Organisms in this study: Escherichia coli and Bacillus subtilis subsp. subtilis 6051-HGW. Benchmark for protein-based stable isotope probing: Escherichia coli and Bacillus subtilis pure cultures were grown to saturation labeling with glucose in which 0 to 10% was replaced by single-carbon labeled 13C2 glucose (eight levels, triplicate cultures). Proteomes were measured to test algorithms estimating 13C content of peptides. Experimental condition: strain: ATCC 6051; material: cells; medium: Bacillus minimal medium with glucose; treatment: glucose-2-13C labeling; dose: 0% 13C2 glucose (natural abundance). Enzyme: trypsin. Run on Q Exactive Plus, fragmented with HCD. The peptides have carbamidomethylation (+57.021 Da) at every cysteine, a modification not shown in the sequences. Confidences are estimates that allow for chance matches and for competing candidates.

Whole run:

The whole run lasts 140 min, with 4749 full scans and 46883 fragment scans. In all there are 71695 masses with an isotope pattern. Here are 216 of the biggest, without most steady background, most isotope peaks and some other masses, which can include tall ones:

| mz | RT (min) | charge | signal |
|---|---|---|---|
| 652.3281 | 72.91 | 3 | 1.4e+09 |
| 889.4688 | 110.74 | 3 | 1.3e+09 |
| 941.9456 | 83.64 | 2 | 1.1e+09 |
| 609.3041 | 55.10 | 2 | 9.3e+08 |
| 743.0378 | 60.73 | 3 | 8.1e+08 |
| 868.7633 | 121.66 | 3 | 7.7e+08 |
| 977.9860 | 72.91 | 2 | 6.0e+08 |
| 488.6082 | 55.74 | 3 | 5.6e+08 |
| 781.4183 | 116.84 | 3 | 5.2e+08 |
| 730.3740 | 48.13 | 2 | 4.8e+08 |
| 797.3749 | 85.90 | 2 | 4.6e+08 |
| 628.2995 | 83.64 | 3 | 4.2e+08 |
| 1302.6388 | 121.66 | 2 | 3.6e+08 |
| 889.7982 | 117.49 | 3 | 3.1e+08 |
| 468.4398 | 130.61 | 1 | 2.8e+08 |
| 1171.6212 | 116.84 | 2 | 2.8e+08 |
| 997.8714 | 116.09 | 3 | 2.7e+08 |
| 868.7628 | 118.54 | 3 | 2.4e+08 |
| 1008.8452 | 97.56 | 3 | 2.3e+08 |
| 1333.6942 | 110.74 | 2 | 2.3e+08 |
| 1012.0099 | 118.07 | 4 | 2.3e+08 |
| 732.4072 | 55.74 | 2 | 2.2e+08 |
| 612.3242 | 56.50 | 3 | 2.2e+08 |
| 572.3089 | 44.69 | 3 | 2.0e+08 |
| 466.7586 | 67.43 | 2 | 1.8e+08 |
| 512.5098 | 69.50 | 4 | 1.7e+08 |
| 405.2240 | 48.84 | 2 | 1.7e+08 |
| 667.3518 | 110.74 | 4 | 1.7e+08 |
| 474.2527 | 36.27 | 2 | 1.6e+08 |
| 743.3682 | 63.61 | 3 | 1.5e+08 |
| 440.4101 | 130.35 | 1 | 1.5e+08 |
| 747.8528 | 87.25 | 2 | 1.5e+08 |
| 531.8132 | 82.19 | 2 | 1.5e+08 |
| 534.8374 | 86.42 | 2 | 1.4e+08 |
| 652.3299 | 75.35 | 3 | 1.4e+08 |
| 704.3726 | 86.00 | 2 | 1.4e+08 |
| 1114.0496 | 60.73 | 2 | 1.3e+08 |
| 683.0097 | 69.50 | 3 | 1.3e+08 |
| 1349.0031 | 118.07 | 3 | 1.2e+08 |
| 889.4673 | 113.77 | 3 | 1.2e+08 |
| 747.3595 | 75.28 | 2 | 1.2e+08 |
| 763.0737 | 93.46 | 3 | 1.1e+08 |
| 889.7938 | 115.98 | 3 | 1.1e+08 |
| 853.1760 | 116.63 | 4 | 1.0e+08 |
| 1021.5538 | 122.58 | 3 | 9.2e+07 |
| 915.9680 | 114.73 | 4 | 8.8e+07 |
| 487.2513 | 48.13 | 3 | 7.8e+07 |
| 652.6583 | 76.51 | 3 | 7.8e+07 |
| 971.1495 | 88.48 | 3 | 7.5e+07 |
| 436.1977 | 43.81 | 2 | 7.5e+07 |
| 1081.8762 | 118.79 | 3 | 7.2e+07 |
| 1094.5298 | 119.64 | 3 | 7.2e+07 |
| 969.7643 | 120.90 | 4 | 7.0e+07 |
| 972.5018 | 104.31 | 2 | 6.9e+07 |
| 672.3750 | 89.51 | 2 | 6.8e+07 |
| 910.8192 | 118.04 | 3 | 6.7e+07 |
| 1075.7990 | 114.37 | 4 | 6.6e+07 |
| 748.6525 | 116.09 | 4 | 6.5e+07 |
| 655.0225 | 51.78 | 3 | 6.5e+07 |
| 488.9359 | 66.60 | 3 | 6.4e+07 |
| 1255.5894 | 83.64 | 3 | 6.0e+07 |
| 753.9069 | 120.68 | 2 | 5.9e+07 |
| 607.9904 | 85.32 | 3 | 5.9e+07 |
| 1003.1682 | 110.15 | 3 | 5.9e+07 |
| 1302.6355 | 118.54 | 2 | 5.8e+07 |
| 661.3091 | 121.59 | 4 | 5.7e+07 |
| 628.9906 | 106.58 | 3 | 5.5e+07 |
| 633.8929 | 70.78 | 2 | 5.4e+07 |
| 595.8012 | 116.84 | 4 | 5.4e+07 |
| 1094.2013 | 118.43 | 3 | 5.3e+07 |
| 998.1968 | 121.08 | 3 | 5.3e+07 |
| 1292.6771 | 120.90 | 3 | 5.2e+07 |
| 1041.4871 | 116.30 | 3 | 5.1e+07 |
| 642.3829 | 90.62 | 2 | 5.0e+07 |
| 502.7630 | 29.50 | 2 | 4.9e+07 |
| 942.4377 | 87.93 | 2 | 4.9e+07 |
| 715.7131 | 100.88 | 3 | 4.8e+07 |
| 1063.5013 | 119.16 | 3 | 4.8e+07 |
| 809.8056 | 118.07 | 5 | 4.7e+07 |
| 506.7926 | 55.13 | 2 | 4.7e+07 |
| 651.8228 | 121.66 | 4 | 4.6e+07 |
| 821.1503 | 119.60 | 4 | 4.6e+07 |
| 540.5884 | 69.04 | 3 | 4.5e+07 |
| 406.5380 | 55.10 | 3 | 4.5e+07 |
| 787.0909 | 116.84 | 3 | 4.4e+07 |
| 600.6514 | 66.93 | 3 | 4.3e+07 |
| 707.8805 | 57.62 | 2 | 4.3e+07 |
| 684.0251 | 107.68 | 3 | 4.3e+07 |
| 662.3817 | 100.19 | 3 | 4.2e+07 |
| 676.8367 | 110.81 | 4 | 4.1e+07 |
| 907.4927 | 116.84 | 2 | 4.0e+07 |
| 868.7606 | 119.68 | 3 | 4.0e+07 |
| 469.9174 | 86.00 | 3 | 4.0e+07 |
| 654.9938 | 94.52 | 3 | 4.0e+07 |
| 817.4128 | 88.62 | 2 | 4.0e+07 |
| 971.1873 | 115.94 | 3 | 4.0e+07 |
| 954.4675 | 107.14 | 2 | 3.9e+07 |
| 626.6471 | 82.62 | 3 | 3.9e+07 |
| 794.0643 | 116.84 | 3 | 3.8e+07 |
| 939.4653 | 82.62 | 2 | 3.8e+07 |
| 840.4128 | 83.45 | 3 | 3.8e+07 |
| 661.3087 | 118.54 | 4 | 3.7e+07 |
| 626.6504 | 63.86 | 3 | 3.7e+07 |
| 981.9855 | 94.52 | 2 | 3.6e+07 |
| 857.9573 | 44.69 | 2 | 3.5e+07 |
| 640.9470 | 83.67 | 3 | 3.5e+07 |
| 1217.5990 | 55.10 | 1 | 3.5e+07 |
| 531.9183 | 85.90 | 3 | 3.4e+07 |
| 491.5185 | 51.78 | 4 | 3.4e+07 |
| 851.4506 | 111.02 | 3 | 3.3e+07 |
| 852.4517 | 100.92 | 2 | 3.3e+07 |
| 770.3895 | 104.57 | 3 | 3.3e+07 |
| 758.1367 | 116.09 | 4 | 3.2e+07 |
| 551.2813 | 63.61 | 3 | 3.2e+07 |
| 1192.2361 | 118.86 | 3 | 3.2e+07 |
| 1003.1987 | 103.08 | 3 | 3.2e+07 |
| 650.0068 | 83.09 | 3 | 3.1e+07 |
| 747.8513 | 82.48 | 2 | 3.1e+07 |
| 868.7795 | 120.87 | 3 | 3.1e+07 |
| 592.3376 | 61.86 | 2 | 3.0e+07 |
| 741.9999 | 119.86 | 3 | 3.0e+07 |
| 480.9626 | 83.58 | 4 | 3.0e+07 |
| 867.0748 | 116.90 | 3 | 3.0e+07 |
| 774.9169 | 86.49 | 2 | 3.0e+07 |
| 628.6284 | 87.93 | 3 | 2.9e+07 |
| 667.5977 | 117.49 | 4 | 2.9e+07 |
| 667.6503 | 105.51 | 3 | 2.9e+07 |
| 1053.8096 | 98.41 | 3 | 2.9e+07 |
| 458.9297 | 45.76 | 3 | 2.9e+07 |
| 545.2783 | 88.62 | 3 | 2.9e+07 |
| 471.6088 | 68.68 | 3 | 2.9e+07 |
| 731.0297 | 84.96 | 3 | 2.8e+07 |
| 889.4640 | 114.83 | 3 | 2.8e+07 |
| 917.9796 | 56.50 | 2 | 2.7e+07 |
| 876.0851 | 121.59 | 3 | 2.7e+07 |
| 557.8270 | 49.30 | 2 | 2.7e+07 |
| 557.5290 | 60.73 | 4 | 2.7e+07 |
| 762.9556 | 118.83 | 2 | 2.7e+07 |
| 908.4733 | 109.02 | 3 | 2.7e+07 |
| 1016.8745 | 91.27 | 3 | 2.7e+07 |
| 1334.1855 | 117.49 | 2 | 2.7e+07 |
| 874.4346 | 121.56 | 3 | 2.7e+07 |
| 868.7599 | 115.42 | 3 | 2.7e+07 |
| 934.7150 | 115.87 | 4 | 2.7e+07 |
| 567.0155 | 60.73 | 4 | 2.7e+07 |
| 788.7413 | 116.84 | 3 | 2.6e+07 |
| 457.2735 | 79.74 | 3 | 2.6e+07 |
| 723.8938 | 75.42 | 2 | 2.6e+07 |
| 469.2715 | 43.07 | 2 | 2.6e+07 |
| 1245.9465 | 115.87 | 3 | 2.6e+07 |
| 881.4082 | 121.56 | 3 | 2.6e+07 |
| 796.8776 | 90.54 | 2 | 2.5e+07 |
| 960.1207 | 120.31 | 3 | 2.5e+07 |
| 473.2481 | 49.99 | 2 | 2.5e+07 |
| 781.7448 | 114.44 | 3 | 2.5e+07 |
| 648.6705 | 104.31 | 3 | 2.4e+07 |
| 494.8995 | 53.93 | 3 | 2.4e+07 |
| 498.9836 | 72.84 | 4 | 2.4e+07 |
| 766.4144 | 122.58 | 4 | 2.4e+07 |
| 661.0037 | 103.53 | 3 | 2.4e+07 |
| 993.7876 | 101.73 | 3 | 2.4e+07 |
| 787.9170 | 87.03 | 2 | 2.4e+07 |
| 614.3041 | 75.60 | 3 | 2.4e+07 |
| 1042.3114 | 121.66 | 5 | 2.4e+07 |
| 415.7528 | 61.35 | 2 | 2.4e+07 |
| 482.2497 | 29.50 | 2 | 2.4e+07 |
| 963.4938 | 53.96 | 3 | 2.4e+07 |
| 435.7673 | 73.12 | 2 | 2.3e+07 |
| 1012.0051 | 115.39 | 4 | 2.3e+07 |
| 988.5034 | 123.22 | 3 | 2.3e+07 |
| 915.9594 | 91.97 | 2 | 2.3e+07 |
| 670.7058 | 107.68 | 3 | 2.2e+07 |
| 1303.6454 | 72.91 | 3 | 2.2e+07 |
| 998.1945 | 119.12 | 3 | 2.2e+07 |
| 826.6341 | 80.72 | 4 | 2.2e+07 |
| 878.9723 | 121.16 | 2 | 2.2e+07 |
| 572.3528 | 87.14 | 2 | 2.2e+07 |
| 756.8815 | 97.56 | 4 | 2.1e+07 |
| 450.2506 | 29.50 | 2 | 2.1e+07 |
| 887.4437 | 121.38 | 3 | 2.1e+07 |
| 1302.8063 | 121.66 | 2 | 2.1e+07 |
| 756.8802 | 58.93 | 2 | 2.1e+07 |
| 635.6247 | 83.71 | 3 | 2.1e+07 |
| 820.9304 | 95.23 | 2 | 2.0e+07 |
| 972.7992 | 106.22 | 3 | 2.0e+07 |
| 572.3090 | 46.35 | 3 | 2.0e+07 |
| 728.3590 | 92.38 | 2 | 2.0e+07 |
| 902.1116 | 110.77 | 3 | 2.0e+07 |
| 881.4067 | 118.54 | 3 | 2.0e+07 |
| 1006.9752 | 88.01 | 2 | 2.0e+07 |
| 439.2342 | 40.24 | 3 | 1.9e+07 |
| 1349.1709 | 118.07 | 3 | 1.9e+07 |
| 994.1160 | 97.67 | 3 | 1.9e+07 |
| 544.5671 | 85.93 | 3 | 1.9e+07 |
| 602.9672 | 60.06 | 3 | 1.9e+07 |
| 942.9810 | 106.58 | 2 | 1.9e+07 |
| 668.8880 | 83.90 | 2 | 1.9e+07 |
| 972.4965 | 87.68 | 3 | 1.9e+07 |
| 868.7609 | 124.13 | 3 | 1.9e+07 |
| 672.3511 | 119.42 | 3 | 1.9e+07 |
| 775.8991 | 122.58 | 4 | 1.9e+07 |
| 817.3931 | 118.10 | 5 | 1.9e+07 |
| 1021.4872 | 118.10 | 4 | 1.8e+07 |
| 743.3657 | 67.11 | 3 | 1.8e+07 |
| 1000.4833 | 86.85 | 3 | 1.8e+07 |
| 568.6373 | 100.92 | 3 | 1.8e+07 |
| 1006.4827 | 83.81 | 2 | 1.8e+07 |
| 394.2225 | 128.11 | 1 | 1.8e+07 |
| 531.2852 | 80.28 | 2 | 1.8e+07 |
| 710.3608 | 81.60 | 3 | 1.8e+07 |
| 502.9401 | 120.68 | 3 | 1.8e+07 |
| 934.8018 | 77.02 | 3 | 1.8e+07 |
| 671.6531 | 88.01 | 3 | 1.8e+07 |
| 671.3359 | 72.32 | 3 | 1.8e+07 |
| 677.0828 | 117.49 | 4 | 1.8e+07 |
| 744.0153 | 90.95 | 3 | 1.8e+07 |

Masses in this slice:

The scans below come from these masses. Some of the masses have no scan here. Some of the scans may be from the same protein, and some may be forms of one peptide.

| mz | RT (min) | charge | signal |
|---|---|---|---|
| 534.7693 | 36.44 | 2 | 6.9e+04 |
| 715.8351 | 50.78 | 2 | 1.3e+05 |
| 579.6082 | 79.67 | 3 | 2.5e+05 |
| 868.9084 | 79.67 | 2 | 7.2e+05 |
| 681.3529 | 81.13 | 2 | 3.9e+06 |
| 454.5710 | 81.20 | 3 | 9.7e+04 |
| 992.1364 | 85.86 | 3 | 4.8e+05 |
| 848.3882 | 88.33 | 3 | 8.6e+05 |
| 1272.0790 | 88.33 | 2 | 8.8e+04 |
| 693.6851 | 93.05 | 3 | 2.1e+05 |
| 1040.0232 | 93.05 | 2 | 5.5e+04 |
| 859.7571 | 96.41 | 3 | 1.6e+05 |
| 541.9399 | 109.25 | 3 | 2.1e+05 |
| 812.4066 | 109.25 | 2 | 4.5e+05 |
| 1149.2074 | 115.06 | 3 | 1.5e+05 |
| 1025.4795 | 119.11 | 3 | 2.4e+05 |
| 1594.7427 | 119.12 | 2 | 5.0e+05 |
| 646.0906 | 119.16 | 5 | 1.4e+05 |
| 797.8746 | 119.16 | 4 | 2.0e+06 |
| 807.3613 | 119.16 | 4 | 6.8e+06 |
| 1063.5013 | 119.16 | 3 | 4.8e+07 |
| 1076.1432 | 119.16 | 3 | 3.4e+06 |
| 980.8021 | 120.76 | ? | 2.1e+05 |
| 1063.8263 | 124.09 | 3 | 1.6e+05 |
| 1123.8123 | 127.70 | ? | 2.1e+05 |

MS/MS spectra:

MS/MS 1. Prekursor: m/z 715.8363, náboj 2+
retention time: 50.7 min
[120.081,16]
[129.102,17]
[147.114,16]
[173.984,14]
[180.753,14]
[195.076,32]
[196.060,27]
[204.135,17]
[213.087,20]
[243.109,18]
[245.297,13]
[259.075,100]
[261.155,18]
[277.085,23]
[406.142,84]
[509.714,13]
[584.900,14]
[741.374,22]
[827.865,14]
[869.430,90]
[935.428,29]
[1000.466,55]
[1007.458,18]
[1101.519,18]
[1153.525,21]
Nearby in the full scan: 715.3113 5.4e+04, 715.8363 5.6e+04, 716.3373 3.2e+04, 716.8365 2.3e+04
Ions assigned: 147.114 is y1+, 204.135 is y2+, 741.374 is y7+, 869.430 is y9+, 1000.466 is y10+, 1101.519 is y11+, 243.109 is b3+, 129.102 is y1-H2O+
Potential peptides:
* AGNSTMGASSYSIGK (90%)

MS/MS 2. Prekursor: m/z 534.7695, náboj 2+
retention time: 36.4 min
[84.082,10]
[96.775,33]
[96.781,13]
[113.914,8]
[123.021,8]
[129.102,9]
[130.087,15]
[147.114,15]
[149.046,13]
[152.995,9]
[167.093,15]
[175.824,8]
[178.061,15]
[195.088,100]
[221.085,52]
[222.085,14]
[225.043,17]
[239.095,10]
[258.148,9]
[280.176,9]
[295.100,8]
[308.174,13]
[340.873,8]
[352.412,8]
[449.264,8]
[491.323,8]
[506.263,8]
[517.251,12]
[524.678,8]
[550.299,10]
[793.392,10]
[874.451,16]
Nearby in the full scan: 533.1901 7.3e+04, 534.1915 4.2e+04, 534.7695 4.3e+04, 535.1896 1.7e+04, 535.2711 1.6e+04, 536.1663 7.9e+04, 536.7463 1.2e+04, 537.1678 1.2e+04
Ions assigned: 147.114 is y1+, 874.451 is y7+, 506.263 is y8++, 195.088 is b2+, 308.174 is b3+, 550.299 is b5+, 793.392 is b7+, 129.102 is y1-H2O+, 130.087 is y1-NH3+, 258.148 is y2-H2O+, 167.093 is a2+, 280.176 is a3+, 84.082 is Imm-K-NH3
Potential peptides:
* GHLEINEEK (99%)

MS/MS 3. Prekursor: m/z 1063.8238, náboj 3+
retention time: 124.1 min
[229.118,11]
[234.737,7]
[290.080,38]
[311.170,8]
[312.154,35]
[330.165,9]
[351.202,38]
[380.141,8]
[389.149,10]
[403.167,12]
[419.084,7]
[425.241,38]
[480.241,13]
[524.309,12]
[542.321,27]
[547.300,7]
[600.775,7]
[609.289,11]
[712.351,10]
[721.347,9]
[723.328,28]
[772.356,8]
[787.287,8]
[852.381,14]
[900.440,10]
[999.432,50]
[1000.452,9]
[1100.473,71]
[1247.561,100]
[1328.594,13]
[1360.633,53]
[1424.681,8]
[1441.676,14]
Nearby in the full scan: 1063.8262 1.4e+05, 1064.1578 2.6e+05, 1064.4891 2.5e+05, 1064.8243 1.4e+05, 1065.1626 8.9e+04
Ions assigned: 351.202 is y3+, 480.241 is y4+, 609.289 is y5+, 723.328 is y6+, 852.381 is y7+, 999.432 is y8+, 1100.473 is y9+, 1247.561 is y10+, 1360.633 is y11+, 229.118 is b2+, 330.165 is b3+, 542.321 is b5+, 900.440 is b8+, 1328.594 is b12+, 1441.676 is b13+, 721.347 is y12-H2O++, 312.154 is b3-H2O+, 425.241 is b4-H2O+, 524.309 is b5-H2O+, 1424.681 is b13-NH3+, 290.080 is internal CE, 389.149 is internal CEV
Potential peptides:
* N[Deamidated]ITIVDDQGNEQLCEVLFTFENEEFGK (99%)

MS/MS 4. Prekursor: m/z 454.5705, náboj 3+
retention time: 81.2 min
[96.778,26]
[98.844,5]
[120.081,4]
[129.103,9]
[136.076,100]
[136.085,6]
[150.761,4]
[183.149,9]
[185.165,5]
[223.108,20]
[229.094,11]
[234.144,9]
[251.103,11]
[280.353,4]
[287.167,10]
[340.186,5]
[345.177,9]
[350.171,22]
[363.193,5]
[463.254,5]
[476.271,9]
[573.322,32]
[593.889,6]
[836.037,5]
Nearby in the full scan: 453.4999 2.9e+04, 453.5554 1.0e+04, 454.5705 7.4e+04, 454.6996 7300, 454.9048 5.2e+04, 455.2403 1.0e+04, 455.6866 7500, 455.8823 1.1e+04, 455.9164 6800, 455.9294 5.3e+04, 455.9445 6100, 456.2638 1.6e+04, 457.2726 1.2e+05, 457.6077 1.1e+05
Ions assigned: 234.144 is y2+, 363.193 is y3+, 476.271 is y4+, 573.322 is y5+, 287.167 is y5++, 251.103 is b2+, 350.171 is b3+, 463.254 is b4+, 129.103 is y1-H2O+, 345.177 is y3-H2O+, 223.108 is a2+, 340.186 is internal PIE, 136.076 is Imm-Y
Potential peptides:
* SYVLYYPIESK (99%)

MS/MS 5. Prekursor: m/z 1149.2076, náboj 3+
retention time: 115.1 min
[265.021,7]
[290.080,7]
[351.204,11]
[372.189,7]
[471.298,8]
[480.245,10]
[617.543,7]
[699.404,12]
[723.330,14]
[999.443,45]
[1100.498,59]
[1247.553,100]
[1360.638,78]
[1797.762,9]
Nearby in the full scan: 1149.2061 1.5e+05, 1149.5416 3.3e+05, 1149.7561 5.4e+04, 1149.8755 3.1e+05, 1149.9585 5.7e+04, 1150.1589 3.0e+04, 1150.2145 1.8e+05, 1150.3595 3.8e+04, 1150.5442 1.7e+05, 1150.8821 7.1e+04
Relative to scan 3, the neutral mass is about 256.15 Da heavier. Recurring here: scan 3's y3+, y4+, y6+, y8+, y10+ and y11+.
Ions assigned: 351.204 is y3+, 480.245 is y4+, 723.330 is y6+, 999.443 is y8+, 1100.498 is y9+, 1247.553 is y10+, 1360.638 is y11+, 372.189 is b3+, 699.404 is b6+, 290.080 is internal CE
Potential peptides:
* EKNITIVDDQGNEQLCEVLFTFENEEFGK (90%)

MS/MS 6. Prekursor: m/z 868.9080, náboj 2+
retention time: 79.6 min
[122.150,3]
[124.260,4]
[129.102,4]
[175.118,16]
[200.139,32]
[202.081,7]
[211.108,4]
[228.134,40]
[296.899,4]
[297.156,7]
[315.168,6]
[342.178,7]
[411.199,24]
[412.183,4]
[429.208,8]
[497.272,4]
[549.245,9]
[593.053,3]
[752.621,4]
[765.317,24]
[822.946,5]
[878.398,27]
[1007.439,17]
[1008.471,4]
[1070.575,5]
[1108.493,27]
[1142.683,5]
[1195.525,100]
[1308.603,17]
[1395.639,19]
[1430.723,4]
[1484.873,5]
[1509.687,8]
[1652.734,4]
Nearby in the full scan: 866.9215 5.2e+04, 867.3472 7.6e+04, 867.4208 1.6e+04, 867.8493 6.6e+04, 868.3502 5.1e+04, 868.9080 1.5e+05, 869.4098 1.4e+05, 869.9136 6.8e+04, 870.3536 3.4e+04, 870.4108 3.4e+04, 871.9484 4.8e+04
Ions assigned: 175.118 is y1+, 549.245 is y4+, 765.317 is y6+, 878.398 is y7+, 1007.439 is y8+, 1108.493 is y9+, 1195.525 is y10+, 1308.603 is y11+, 1395.639 is y12+, 1509.687 is y13+, 228.134 is b2+, 342.178 is b3+, 429.208 is b4+, 211.108 is b2-NH3+, 411.199 is b4-H2O+, 412.183 is b4-NH3+, 200.139 is a2+, 202.081 is internal NS, 297.156 is internal LNS-H2O, 315.168 is internal LNS
Potential peptides:
* NLNSISTEITDMQDR (99%)

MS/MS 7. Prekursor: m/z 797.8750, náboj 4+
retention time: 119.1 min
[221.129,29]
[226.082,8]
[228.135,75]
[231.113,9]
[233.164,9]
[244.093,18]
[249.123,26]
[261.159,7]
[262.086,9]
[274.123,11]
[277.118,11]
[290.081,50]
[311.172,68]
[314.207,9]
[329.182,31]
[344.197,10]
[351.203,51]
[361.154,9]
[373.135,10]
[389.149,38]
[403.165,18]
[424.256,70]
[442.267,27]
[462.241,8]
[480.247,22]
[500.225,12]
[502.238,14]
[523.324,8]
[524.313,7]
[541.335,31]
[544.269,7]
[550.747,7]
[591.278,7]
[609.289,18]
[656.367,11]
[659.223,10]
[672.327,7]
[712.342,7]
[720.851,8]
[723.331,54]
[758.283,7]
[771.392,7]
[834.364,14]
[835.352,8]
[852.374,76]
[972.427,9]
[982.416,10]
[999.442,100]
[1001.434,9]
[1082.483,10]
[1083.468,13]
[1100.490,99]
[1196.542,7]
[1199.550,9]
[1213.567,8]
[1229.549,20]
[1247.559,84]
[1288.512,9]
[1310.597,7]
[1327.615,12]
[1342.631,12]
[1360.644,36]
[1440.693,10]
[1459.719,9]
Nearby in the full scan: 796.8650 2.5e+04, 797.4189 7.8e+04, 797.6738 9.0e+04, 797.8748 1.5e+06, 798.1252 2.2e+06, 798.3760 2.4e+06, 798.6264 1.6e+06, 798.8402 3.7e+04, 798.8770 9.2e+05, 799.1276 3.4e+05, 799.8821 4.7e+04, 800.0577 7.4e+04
Relative to scan 3, the neutral mass is about 0.98 Da lighter. Recurring here: that scan's y4+, y5+, y6+, y7+, y8+, y9+, y10+ and y11+. Moved by the same mass: scan 3's b2+ to 228.135, b3+ to 329.182, b5+ to 541.335, b12+ to 1327.615, b13+ to 1440.693.
Ions assigned: 351.203 is y3+, 480.247 is y4+, 609.289 is y5+, 723.331 is y6+, 852.374 is y7+, 999.442 is y8+, 500.225 is y8++, 1100.490 is y9+, 550.747 is y9++, 1247.559 is y10+, 1360.644 is y11+, 1459.719 is y12+, 228.135 is b2+, 329.182 is b3+, 442.267 is b4+, 541.335 is b5+, 656.367 is b6+, 771.392 is b7+, 1199.550 is b11+, 1327.615 is b12+, 1440.693 is b13+, 591.278 is y5-H2O+, 834.364 is y7-H2O+, 835.352 is y7-NH3+, 982.416 is y8-NH3+, 1082.483 is y9-H2O+, 1083.468 is y9-NH3+, 1229.549 is y10-H2O+, 1342.631 is y11-H2O+, 311.172 is b3-H2O+, 424.256 is b4-H2O+, 523.324 is b5-H2O+, 524.313 is b5-NH3+, 1310.597 is b12-NH3+, 221.129 is internal FT-CO, 231.113 is internal FT-H2O, 233.164 is internal LF-CO, 244.093 is internal DQ, 249.123 is internal FT, 261.159 is internal LF, 262.086 is internal CE-CO, 274.123 is internal LC, 277.118 is internal FE, 290.081 is internal CE, 314.207 is internal TIV, 373.135 is internal ENE, 389.149 is internal CEV, 403.165 is internal LCE, 502.238 is internal LCEV
Potential peptides:
* NITIVDDQGNEQLCEVLFTFENEEFGK (99%)

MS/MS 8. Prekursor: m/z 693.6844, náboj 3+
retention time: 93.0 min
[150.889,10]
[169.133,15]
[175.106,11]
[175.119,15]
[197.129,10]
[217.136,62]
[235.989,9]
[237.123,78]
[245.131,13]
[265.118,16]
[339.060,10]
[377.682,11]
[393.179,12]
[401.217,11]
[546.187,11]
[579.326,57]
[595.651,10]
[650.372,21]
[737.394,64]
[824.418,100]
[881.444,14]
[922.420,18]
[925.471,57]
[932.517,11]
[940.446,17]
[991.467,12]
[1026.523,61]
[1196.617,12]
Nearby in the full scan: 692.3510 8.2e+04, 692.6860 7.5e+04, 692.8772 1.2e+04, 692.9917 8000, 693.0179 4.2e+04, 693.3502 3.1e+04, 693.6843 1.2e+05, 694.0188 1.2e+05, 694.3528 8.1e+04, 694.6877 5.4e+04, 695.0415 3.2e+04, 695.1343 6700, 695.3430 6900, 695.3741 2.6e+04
Ions assigned: 175.119 is y1+, 579.326 is y4+, 650.372 is y5+, 737.394 is y6+, 824.418 is y7+, 925.471 is y8+, 1026.523 is y9+, 1196.617 is y11+, 265.118 is b2+, 393.179 is b3+, 940.446 is b8+, 922.420 is b8-H2O+, 237.123 is a2+
Potential peptides:
* TYQLTEFGITTSSAYQLR (99%)

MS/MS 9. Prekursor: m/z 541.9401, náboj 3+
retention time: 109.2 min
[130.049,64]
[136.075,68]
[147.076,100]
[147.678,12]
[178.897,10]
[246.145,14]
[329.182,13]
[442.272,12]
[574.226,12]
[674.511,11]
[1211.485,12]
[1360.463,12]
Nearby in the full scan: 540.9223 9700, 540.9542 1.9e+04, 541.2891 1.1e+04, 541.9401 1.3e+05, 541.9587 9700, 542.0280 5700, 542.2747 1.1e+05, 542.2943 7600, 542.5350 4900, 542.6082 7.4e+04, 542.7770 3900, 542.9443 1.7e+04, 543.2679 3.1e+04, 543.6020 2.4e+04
Ions assigned: 147.076 is y1+, 246.145 is y2+, 574.226 is b5+, 130.049 is y1-NH3+, 329.182 is internal LSQ, 136.075 is Imm-Y
Potential peptides:
* MNEQASYLSQLLVQ (60%)

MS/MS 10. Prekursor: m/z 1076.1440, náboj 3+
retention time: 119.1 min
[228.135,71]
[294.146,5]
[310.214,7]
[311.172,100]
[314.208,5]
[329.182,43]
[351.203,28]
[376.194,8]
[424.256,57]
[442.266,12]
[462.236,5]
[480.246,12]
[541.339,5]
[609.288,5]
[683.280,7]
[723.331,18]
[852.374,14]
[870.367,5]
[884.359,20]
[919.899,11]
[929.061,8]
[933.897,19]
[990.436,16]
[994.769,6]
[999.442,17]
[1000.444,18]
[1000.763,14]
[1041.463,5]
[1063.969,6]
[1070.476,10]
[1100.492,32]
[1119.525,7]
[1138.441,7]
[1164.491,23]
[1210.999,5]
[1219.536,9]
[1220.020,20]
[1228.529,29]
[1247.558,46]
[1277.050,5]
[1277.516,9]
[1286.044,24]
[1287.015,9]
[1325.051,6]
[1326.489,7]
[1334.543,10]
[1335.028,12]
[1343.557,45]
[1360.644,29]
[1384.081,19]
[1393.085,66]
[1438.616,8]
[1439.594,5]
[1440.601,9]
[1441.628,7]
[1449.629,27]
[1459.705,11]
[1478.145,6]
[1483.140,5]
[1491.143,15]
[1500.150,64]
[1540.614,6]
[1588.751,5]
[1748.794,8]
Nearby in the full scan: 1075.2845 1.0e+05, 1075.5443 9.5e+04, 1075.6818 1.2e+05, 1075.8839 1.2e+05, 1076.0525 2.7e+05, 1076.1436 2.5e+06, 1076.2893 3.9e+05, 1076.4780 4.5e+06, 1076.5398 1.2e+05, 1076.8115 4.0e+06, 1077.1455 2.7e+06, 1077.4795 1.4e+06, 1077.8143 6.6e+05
Compared with scan 7, the neutral mass is about 37.94 Da heavier. Recurring here: that scan's y5+, y6+, y7+, y8+, y9+, y10+, y11+ and y12+.
Ions assigned: 351.203 is y3+, 480.246 is y4+, 609.288 is y5+, 723.331 is y6+, 852.374 is y7+, 999.442 is y8+, 1100.492 is y9+, 1247.558 is y10+, 1360.644 is y11+, 1459.705 is y12+, 1588.751 is y13+, 1748.794 is y14+, 1164.491 is y19++, 1228.529 is y20++, 1286.044 is y21++, 1343.557 is y22++, 1393.085 is y23++, 1449.629 is y24++, 1500.150 is y25++, 228.135 is b2+, 329.182 is b3+, 442.266 is b4+, 541.339 is b5+, 462.236 is y4-H2O+, 1220.020 is y20-NH3++, 1277.516 is y21-NH3++, 1334.543 is y22-H2O++, 1335.028 is y22-NH3++, 1384.081 is y23-H2O++, 1491.143 is y25-H2O++, 311.172 is b3-H2O+, 424.256 is b4-H2O+, 1070.476 is prec-NH3+++, 314.208 is internal TIV, 1000.444 is y8+ isotope
Potential peptides:
* NITIVDDQGNEQLCEVLFTFENEEFGK plus a calcium ion in place of two protons (+37.947 Da), site not determined (90%)

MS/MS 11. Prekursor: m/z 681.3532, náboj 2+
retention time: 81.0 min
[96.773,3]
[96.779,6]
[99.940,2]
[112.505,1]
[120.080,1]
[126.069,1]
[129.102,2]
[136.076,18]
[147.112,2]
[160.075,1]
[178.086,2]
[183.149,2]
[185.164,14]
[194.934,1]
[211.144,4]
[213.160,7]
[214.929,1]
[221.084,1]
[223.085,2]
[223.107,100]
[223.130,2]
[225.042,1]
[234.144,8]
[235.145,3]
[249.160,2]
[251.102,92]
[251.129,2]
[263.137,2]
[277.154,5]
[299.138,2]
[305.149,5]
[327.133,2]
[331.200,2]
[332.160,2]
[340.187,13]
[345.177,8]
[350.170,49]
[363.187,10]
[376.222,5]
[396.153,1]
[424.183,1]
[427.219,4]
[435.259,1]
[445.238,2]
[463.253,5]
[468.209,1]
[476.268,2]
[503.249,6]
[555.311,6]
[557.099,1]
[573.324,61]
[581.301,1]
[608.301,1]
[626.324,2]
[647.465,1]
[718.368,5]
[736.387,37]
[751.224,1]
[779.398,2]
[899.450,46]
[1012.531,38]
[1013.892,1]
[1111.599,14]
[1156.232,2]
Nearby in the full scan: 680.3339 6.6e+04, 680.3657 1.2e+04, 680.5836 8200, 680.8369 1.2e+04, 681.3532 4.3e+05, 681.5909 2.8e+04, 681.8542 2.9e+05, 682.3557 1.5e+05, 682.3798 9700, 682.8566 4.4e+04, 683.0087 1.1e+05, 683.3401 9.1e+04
Same neutral mass as scan 4, at another charge and at about the same time. Shared peaks include scan 4's b2+, b3+, b4+, y2+, y3+, y4+ and y5+.
Ions assigned: 147.112 is y1+, 234.144 is y2+, 363.187 is y3+, 476.268 is y4+, 573.324 is y5+, 736.387 is y6+, 899.450 is y7+, 1012.531 is y8+, 1111.599 is y9+, 251.102 is b2+, 350.170 is b3+, 463.253 is b4+, 129.102 is y1-H2O+, 345.177 is y3-H2O+, 555.311 is y5-H2O+, 332.160 is b3-H2O+, 608.301 is b5-H2O+, 223.107 is a2+, 435.259 is a4+, 183.149 is internal PI-CO, 185.164 is internal VL-CO, 211.144 is internal PI, 213.160 is internal VL, 235.145 is internal YV-CO, 249.160 is internal LY-CO, 263.137 is internal YV, 277.154 is internal LY, 299.138 is internal YY-CO, 327.133 is internal YY, 340.187 is internal PIE, 376.222 is internal YVL, 424.183 is internal YYP, 427.219 is internal PIES, 503.249 is internal YPIE, 136.076 is Imm-Y
Potential peptides:
* SYVLYYPIESK (99%)

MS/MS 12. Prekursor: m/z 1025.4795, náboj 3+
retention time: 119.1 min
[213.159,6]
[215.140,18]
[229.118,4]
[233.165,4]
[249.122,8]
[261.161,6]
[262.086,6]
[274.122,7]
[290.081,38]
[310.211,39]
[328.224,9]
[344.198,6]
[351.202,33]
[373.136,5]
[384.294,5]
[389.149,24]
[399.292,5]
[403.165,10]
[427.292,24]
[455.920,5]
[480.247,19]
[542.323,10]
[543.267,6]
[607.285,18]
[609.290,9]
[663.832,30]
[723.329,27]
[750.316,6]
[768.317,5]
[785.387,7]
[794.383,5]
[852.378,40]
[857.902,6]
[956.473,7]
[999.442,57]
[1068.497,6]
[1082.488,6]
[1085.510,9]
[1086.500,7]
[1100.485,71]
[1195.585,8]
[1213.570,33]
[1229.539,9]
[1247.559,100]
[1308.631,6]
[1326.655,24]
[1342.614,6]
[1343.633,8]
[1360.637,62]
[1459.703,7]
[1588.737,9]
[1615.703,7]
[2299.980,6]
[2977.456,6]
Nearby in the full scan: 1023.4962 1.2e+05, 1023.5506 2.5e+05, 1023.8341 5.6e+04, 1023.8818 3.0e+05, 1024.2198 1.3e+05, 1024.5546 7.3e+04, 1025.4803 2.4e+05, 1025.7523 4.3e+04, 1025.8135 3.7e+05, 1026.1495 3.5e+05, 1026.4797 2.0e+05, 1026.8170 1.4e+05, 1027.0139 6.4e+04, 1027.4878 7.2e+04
Relative to scan 7, the neutral mass is about 114.05 Da lighter. The peaks in common include scan 7's y5+, y6+, y7+, y8+, y9+, y10+, y11+ and y12+. Moved by the same mass: that scan's b5+ to 427.292 (b4+ here), b6+ to 542.323 (b5+ here), b11+ to 1085.510 (b10+ here), b12+ to 1213.570 (b11+ here), b13+ to 1326.655 (b12+ here).
Ions assigned: 351.202 is y3+, 480.247 is y4+, 609.290 is y5+, 723.329 is y6+, 852.378 is y7+, 999.442 is y8+, 1100.485 is y9+, 1247.559 is y10+, 1360.637 is y11+, 1459.703 is y12+, 1588.737 is y13+, 215.140 is b2+, 328.224 is b3+, 427.292 is b4+, 542.323 is b5+, 956.473 is b9+, 1085.510 is b10+, 1213.570 is b11+, 1326.655 is b12+, 1615.703 is b14+, 1082.488 is y9-H2O+, 1229.539 is y10-H2O+, 1342.614 is y11-H2O+, 1343.633 is y11-NH3+, 310.211 is b3-H2O+, 1068.497 is b10-NH3+, 1308.631 is b12-H2O+, 213.159 is internal IV, 229.118 is internal EV, 233.165 is internal LF-CO, 249.122 is internal FT, 261.161 is internal LF, 262.086 is internal CE-CO, 274.122 is internal LC, 290.081 is internal CE, 373.136 is internal ENE, 389.149 is internal CEV, 403.165 is internal LCE
Potential peptides:
* ITIVDDQGNEQLCEVLFTFENEEFGK (99%)

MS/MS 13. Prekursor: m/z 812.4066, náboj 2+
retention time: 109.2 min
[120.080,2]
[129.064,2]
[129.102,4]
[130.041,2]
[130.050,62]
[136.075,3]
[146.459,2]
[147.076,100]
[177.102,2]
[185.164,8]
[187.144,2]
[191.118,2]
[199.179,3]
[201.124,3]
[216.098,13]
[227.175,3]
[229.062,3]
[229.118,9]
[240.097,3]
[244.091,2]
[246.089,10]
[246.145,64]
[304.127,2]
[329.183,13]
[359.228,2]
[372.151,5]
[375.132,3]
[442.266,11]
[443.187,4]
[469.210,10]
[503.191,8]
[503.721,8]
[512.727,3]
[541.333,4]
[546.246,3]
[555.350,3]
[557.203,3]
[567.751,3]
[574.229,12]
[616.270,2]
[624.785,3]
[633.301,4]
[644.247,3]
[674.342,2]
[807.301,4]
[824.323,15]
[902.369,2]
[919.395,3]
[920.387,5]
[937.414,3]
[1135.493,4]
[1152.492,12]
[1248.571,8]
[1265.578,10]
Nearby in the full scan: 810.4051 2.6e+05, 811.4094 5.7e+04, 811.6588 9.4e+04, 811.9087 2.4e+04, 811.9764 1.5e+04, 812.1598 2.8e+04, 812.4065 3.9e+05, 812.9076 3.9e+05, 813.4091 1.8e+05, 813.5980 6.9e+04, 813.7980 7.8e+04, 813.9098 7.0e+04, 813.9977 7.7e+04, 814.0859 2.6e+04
Ions assigned: 147.076 is y1+, 246.145 is y2+, 359.228 is y3+, 246.089 is b2+, 375.132 is b3+, 503.191 is b4+, 574.229 is b5+, 824.323 is b7+, 937.414 is b8+, 1152.492 is b10+, 1265.578 is b11+, 129.064 is y1-H2O+, 130.050 is y1-NH3+, 229.118 is y2-NH3+, 229.062 is b2-NH3+, 557.203 is b5-NH3+, 807.301 is b7-NH3+, 919.395 is b8-H2O+, 920.387 is b8-NH3+, 1248.571 is b11-NH3+, 199.179 is internal LL-CO, 201.124 is internal LS, 216.098 is internal SQ, 227.175 is internal LL, 244.091 is internal NE, 329.183 is internal LSQ, 372.151 is internal NEQ, 442.266 is internal LSQL, 443.187 is internal NEQA, 136.075 is Imm-Y
Potential peptides:
* MNEQASYLSQLLVQ (99%)

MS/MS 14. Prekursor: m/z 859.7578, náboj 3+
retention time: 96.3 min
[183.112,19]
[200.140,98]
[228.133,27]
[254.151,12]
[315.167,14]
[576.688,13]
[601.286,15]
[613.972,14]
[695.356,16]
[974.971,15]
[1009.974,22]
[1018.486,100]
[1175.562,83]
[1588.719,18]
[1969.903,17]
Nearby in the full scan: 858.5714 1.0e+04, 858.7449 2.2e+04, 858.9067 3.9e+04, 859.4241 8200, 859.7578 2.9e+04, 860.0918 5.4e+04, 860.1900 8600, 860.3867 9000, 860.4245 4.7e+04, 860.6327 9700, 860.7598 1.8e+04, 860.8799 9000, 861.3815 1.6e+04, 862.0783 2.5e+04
Ions assigned: 974.971 is y16++, 1018.486 is y17++, 1175.562 is y20++, 228.133 is b2+, 1009.974 is y17-NH3++, 200.140 is a2+, 315.167 is internal LNS
Potential peptides:
* NLNSISTEITDMQDRLNTIENR (60%)

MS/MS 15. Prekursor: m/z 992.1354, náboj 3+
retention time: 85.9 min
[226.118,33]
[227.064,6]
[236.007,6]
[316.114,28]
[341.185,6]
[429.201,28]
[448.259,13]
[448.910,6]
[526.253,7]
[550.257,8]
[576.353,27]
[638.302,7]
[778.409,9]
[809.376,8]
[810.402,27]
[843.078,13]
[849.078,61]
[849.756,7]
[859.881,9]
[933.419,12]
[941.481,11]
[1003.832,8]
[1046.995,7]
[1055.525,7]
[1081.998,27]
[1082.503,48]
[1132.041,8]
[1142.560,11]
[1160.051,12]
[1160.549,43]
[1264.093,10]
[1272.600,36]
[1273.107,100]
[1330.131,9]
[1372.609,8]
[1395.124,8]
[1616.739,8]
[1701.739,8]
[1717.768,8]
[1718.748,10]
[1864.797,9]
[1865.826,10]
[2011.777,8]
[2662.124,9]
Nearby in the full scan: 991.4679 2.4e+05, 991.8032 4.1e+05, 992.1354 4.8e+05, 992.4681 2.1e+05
Ions assigned: 448.259 is y4+, 576.353 is y5+, 778.409 is y7+, 941.481 is y8+, 1055.525 is y9+, 1142.560 is y10+, 1372.609 is y12+, 1718.748 is y16+, 859.881 is y16++, 1865.826 is y17+, 933.419 is y17++, 1046.995 is y19++, 1082.503 is y20++, 1132.041 is y21++, 1160.549 is y22++, 1273.107 is y24++, 1395.124 is y26++, 429.201 is b4+, 526.253 is b5+, 810.402 is b8+, 1701.739 is y16-NH3+, 1264.093 is y24-H2O++, 226.118 is internal PQ, 316.114 is internal AED
Potential peptides:
* IAEDPQGVANLFTSGTN[Deamidated]DSNYSDKGIMK via the M+1 peak (90%)

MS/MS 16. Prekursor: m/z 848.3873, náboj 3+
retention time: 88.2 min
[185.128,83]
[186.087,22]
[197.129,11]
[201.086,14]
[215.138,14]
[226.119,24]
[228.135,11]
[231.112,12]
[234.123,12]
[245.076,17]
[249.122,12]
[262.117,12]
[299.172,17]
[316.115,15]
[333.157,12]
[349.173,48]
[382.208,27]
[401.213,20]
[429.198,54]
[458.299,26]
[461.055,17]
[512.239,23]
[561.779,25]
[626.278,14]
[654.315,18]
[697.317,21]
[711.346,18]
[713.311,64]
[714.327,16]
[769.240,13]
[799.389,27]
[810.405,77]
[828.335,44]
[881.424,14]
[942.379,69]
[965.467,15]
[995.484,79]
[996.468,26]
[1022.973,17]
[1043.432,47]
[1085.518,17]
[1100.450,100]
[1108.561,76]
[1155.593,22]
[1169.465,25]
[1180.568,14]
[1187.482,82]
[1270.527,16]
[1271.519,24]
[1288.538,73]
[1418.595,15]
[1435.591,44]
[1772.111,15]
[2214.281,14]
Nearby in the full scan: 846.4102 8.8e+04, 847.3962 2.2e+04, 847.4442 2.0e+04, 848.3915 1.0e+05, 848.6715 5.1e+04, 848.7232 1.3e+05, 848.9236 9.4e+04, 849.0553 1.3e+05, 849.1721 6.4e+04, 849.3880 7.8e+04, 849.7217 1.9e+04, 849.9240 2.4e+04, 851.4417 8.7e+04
Ions assigned: 349.173 is y3+, 512.239 is y4+, 626.278 is y5+, 713.311 is y6+, 828.335 is y7+, 942.379 is y8+, 1043.432 is y9+, 1100.450 is y10+, 1187.482 is y11+, 1288.538 is y12+, 1435.591 is y13+, 185.128 is b2+, 429.198 is b4+, 654.315 is b6+, 810.405 is b8+, 881.424 is b9+, 995.484 is b10+, 1108.561 is b11+, 1169.465 is y11-H2O+, 1270.527 is y12-H2O+, 1271.519 is y12-NH3+, 1418.595 is y13-NH3+, 186.087 is internal QG, 201.086 is internal AE, 226.119 is internal PQ, 228.135 is internal NL, 231.112 is internal FT-H2O, 245.076 is internal ED, 249.122 is internal FT, 299.172 is internal ANL, 316.115 is internal AED, 382.208 is internal PQGV
Potential peptides:
* IAEDPQGVANLFTSGTNDSNYSDK (99%)

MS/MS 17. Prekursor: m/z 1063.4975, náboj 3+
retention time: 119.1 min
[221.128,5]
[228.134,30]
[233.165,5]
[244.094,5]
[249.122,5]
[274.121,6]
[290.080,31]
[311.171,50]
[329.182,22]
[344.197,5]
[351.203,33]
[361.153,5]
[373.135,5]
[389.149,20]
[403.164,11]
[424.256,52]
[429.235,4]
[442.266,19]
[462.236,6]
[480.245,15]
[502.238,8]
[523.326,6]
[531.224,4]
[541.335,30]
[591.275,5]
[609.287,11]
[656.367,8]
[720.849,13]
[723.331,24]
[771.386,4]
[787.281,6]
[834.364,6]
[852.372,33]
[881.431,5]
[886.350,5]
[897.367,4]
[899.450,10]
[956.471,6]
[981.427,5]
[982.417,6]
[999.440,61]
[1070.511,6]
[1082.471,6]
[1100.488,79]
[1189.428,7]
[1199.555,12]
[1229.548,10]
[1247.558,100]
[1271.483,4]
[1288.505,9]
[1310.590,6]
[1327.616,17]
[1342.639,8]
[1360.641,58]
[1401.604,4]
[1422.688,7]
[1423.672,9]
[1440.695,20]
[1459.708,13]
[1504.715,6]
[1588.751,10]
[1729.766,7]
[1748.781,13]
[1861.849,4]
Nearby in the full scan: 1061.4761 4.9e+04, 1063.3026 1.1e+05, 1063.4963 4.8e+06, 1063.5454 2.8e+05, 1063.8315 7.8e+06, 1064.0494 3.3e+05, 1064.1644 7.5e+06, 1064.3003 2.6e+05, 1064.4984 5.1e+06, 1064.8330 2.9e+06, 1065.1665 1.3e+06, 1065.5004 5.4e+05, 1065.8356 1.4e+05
The same neutral mass as scan 7, at another charge and at about the same time. Recurring here: scan 7's y5+, y6+, y7+, y8+, y9+, y10+, y11+ and y12+.
Ions assigned: 351.203 is y3+, 480.245 is y4+, 609.287 is y5+, 723.331 is y6+, 852.372 is y7+, 999.440 is y8+, 1100.488 is y9+, 1247.558 is y10+, 1360.641 is y11+, 1459.708 is y12+, 1588.751 is y13+, 1748.781 is y14+, 228.134 is b2+, 329.182 is b3+, 442.266 is b4+, 541.335 is b5+, 656.367 is b6+, 771.386 is b7+, 899.450 is b8+, 956.471 is b9+, 1070.511 is b10+, 1199.555 is b11+, 1327.616 is b12+, 1440.695 is b13+, 1729.766 is b15+, 462.236 is y4-H2O+, 591.275 is y5-H2O+, 834.364 is y7-H2O+, 981.427 is y8-H2O+, 982.417 is y8-NH3+, 1082.471 is y9-H2O+, 1229.548 is y10-H2O+, 1342.639 is y11-H2O+, 311.171 is b3-H2O+, 424.256 is b4-H2O+, 523.326 is b5-H2O+, 881.431 is b8-H2O+, 1310.590 is b12-NH3+, 1422.688 is b13-H2O+, 1423.672 is b13-NH3+, 221.128 is internal FT-CO, 244.094 is internal DQ, 249.122 is internal FT, 274.121 is internal LC, 290.080 is internal CE, 373.135 is internal ENE, 389.149 is internal CEV, 403.164 is internal LCE, 429.235 is internal TIVD, 531.224 is internal EQLC
Potential peptides:
* NITIVDDQGNEQLCEVLFTFENEEFGK (99%)

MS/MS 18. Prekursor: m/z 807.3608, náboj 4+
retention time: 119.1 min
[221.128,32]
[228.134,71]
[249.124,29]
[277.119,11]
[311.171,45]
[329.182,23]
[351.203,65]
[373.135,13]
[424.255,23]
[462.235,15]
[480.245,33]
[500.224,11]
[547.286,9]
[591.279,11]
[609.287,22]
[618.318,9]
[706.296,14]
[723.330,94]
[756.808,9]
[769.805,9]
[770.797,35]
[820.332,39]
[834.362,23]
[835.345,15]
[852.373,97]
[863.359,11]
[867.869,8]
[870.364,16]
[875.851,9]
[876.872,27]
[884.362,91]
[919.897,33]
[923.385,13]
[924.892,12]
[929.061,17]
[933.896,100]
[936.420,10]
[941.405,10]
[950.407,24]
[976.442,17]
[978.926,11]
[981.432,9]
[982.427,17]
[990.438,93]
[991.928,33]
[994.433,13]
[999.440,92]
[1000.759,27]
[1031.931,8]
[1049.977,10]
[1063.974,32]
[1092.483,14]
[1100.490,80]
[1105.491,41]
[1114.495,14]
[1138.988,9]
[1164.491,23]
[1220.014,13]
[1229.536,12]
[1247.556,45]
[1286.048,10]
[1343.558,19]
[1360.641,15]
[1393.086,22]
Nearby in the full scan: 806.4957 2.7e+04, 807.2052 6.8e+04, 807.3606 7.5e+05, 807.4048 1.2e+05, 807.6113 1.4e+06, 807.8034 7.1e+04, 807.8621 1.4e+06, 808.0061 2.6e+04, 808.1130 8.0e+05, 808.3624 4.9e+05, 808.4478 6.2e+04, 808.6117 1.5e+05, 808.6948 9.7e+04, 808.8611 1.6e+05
The same neutral mass as scan 10, at another charge and at about the same time. A modification may sit on another residue here, which would move the fragments between the two sites. Shared peaks include scan 10's y7+, y8+, y9+, y10+, y11+, y19++, y22++ and y23++.
Ions assigned: 351.203 is y3+, 480.245 is y4+, 609.287 is y5+, 723.330 is y6+, 852.373 is y7+, 999.440 is y8+, 500.224 is y8++, 1100.490 is y9+, 1247.556 is y10+, 1360.641 is y11+, 950.407 is y15++, 1164.491 is y19++, 1343.558 is y22++, 1393.086 is y23++, 228.134 is b2+, 329.182 is b3+, 462.235 is y4-H2O+, 591.279 is y5-H2O+, 834.362 is y7-H2O+, 835.345 is y7-NH3+, 981.432 is y8-H2O+, 1229.536 is y10-H2O+, 941.405 is y15-H2O++, 1220.014 is y20-NH3++, 311.171 is b3-H2O+, 424.255 is b4-H2O+, 221.128 is internal FT-CO, 249.124 is internal FT, 277.119 is internal FE, 373.135 is internal ENE
Potential peptides:
* NITIVDDQGNEQLCEVLFTFENEEFGK with a calcium ion in place of two protons (+37.947 Da); the site is not settled (90%)

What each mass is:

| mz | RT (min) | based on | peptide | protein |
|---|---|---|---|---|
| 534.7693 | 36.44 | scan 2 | GHLEINEEK | fliD |
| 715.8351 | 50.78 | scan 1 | AGNSTMGASSYSIGK | fliD |
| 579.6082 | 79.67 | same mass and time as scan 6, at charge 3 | NLNSISTEITDMQDR | fliD |
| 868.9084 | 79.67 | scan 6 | NLNSISTEITDMQDR | fliD |
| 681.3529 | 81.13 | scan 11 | SYVLYYPIESK | yrzB |
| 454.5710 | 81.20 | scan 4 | SYVLYYPIESK | yrzB |
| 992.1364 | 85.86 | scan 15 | IAEDPQGVANLFTSGTN[Deamidated]DSNYSDKGIMK via the M+1 peak | fliD |
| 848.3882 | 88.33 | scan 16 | IAEDPQGVANLFTSGTNDSNYSDK | fliD |
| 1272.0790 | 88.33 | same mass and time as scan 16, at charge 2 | IAEDPQGVANLFTSGTNDSNYSDK | fliD |
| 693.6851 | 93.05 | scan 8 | TYQLTEFGITTSSAYQLR | fliD |
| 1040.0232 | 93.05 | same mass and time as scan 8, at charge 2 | TYQLTEFGITTSSAYQLR | fliD |
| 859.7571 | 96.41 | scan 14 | NLNSISTEITDMQDRLNTIENR (uncertain) | fliD, if the peptide is right |
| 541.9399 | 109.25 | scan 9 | MNEQASYLSQLLVQ (uncertain) | fliD, if the peptide is right |
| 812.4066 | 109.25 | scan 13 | MNEQASYLSQLLVQ | fliD |
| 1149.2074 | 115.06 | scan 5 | EKNITIVDDQGNEQLCEVLFTFENEEFGK | yrzB |
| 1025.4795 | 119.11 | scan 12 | ITIVDDQGNEQLCEVLFTFENEEFGK | yrzB |
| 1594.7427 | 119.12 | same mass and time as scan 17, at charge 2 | NITIVDDQGNEQLCEVLFTFENEEFGK | yrzB |
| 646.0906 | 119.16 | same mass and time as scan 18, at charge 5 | NITIVDDQGNEQLCEVLFTFENEEFGK plus a calcium ion in place of two protons (+37.947 Da), site not determined | yrzB |
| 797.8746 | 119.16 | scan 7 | NITIVDDQGNEQLCEVLFTFENEEFGK | yrzB |
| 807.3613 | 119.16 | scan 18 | NITIVDDQGNEQLCEVLFTFENEEFGK with a calcium ion in place of two protons (+37.947 Da) (unlocalised) | yrzB |
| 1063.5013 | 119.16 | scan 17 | NITIVDDQGNEQLCEVLFTFENEEFGK | yrzB |
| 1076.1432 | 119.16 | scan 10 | NITIVDDQGNEQLCEVLFTFENEEFGK and a calcium ion in place of two protons (+37.947 Da), position not fixed by the fragments | yrzB |
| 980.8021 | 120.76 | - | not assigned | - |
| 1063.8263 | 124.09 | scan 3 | N[Deamidated]ITIVDDQGNEQLCEVLFTFENEEFGK | yrzB |
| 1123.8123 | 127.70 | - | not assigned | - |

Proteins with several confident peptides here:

- Scans 1, 2, 6, 8, 13, 15 and 16: 7 peptides of Flagellar hook-associated protein 2 (fliD, P39738). These scans cover residues 359-385, 390-417, 434-463 and 485-498 of its 498 residues. Scans 9 and 14 may belong here too.
- Scans 3, 4, 5, 7, 10, 11, 12, 17 and 18: 4 peptides of UPF0473 protein YrzB (yrzB, O34828). These scans cover residues 5-44 of its 93 residues.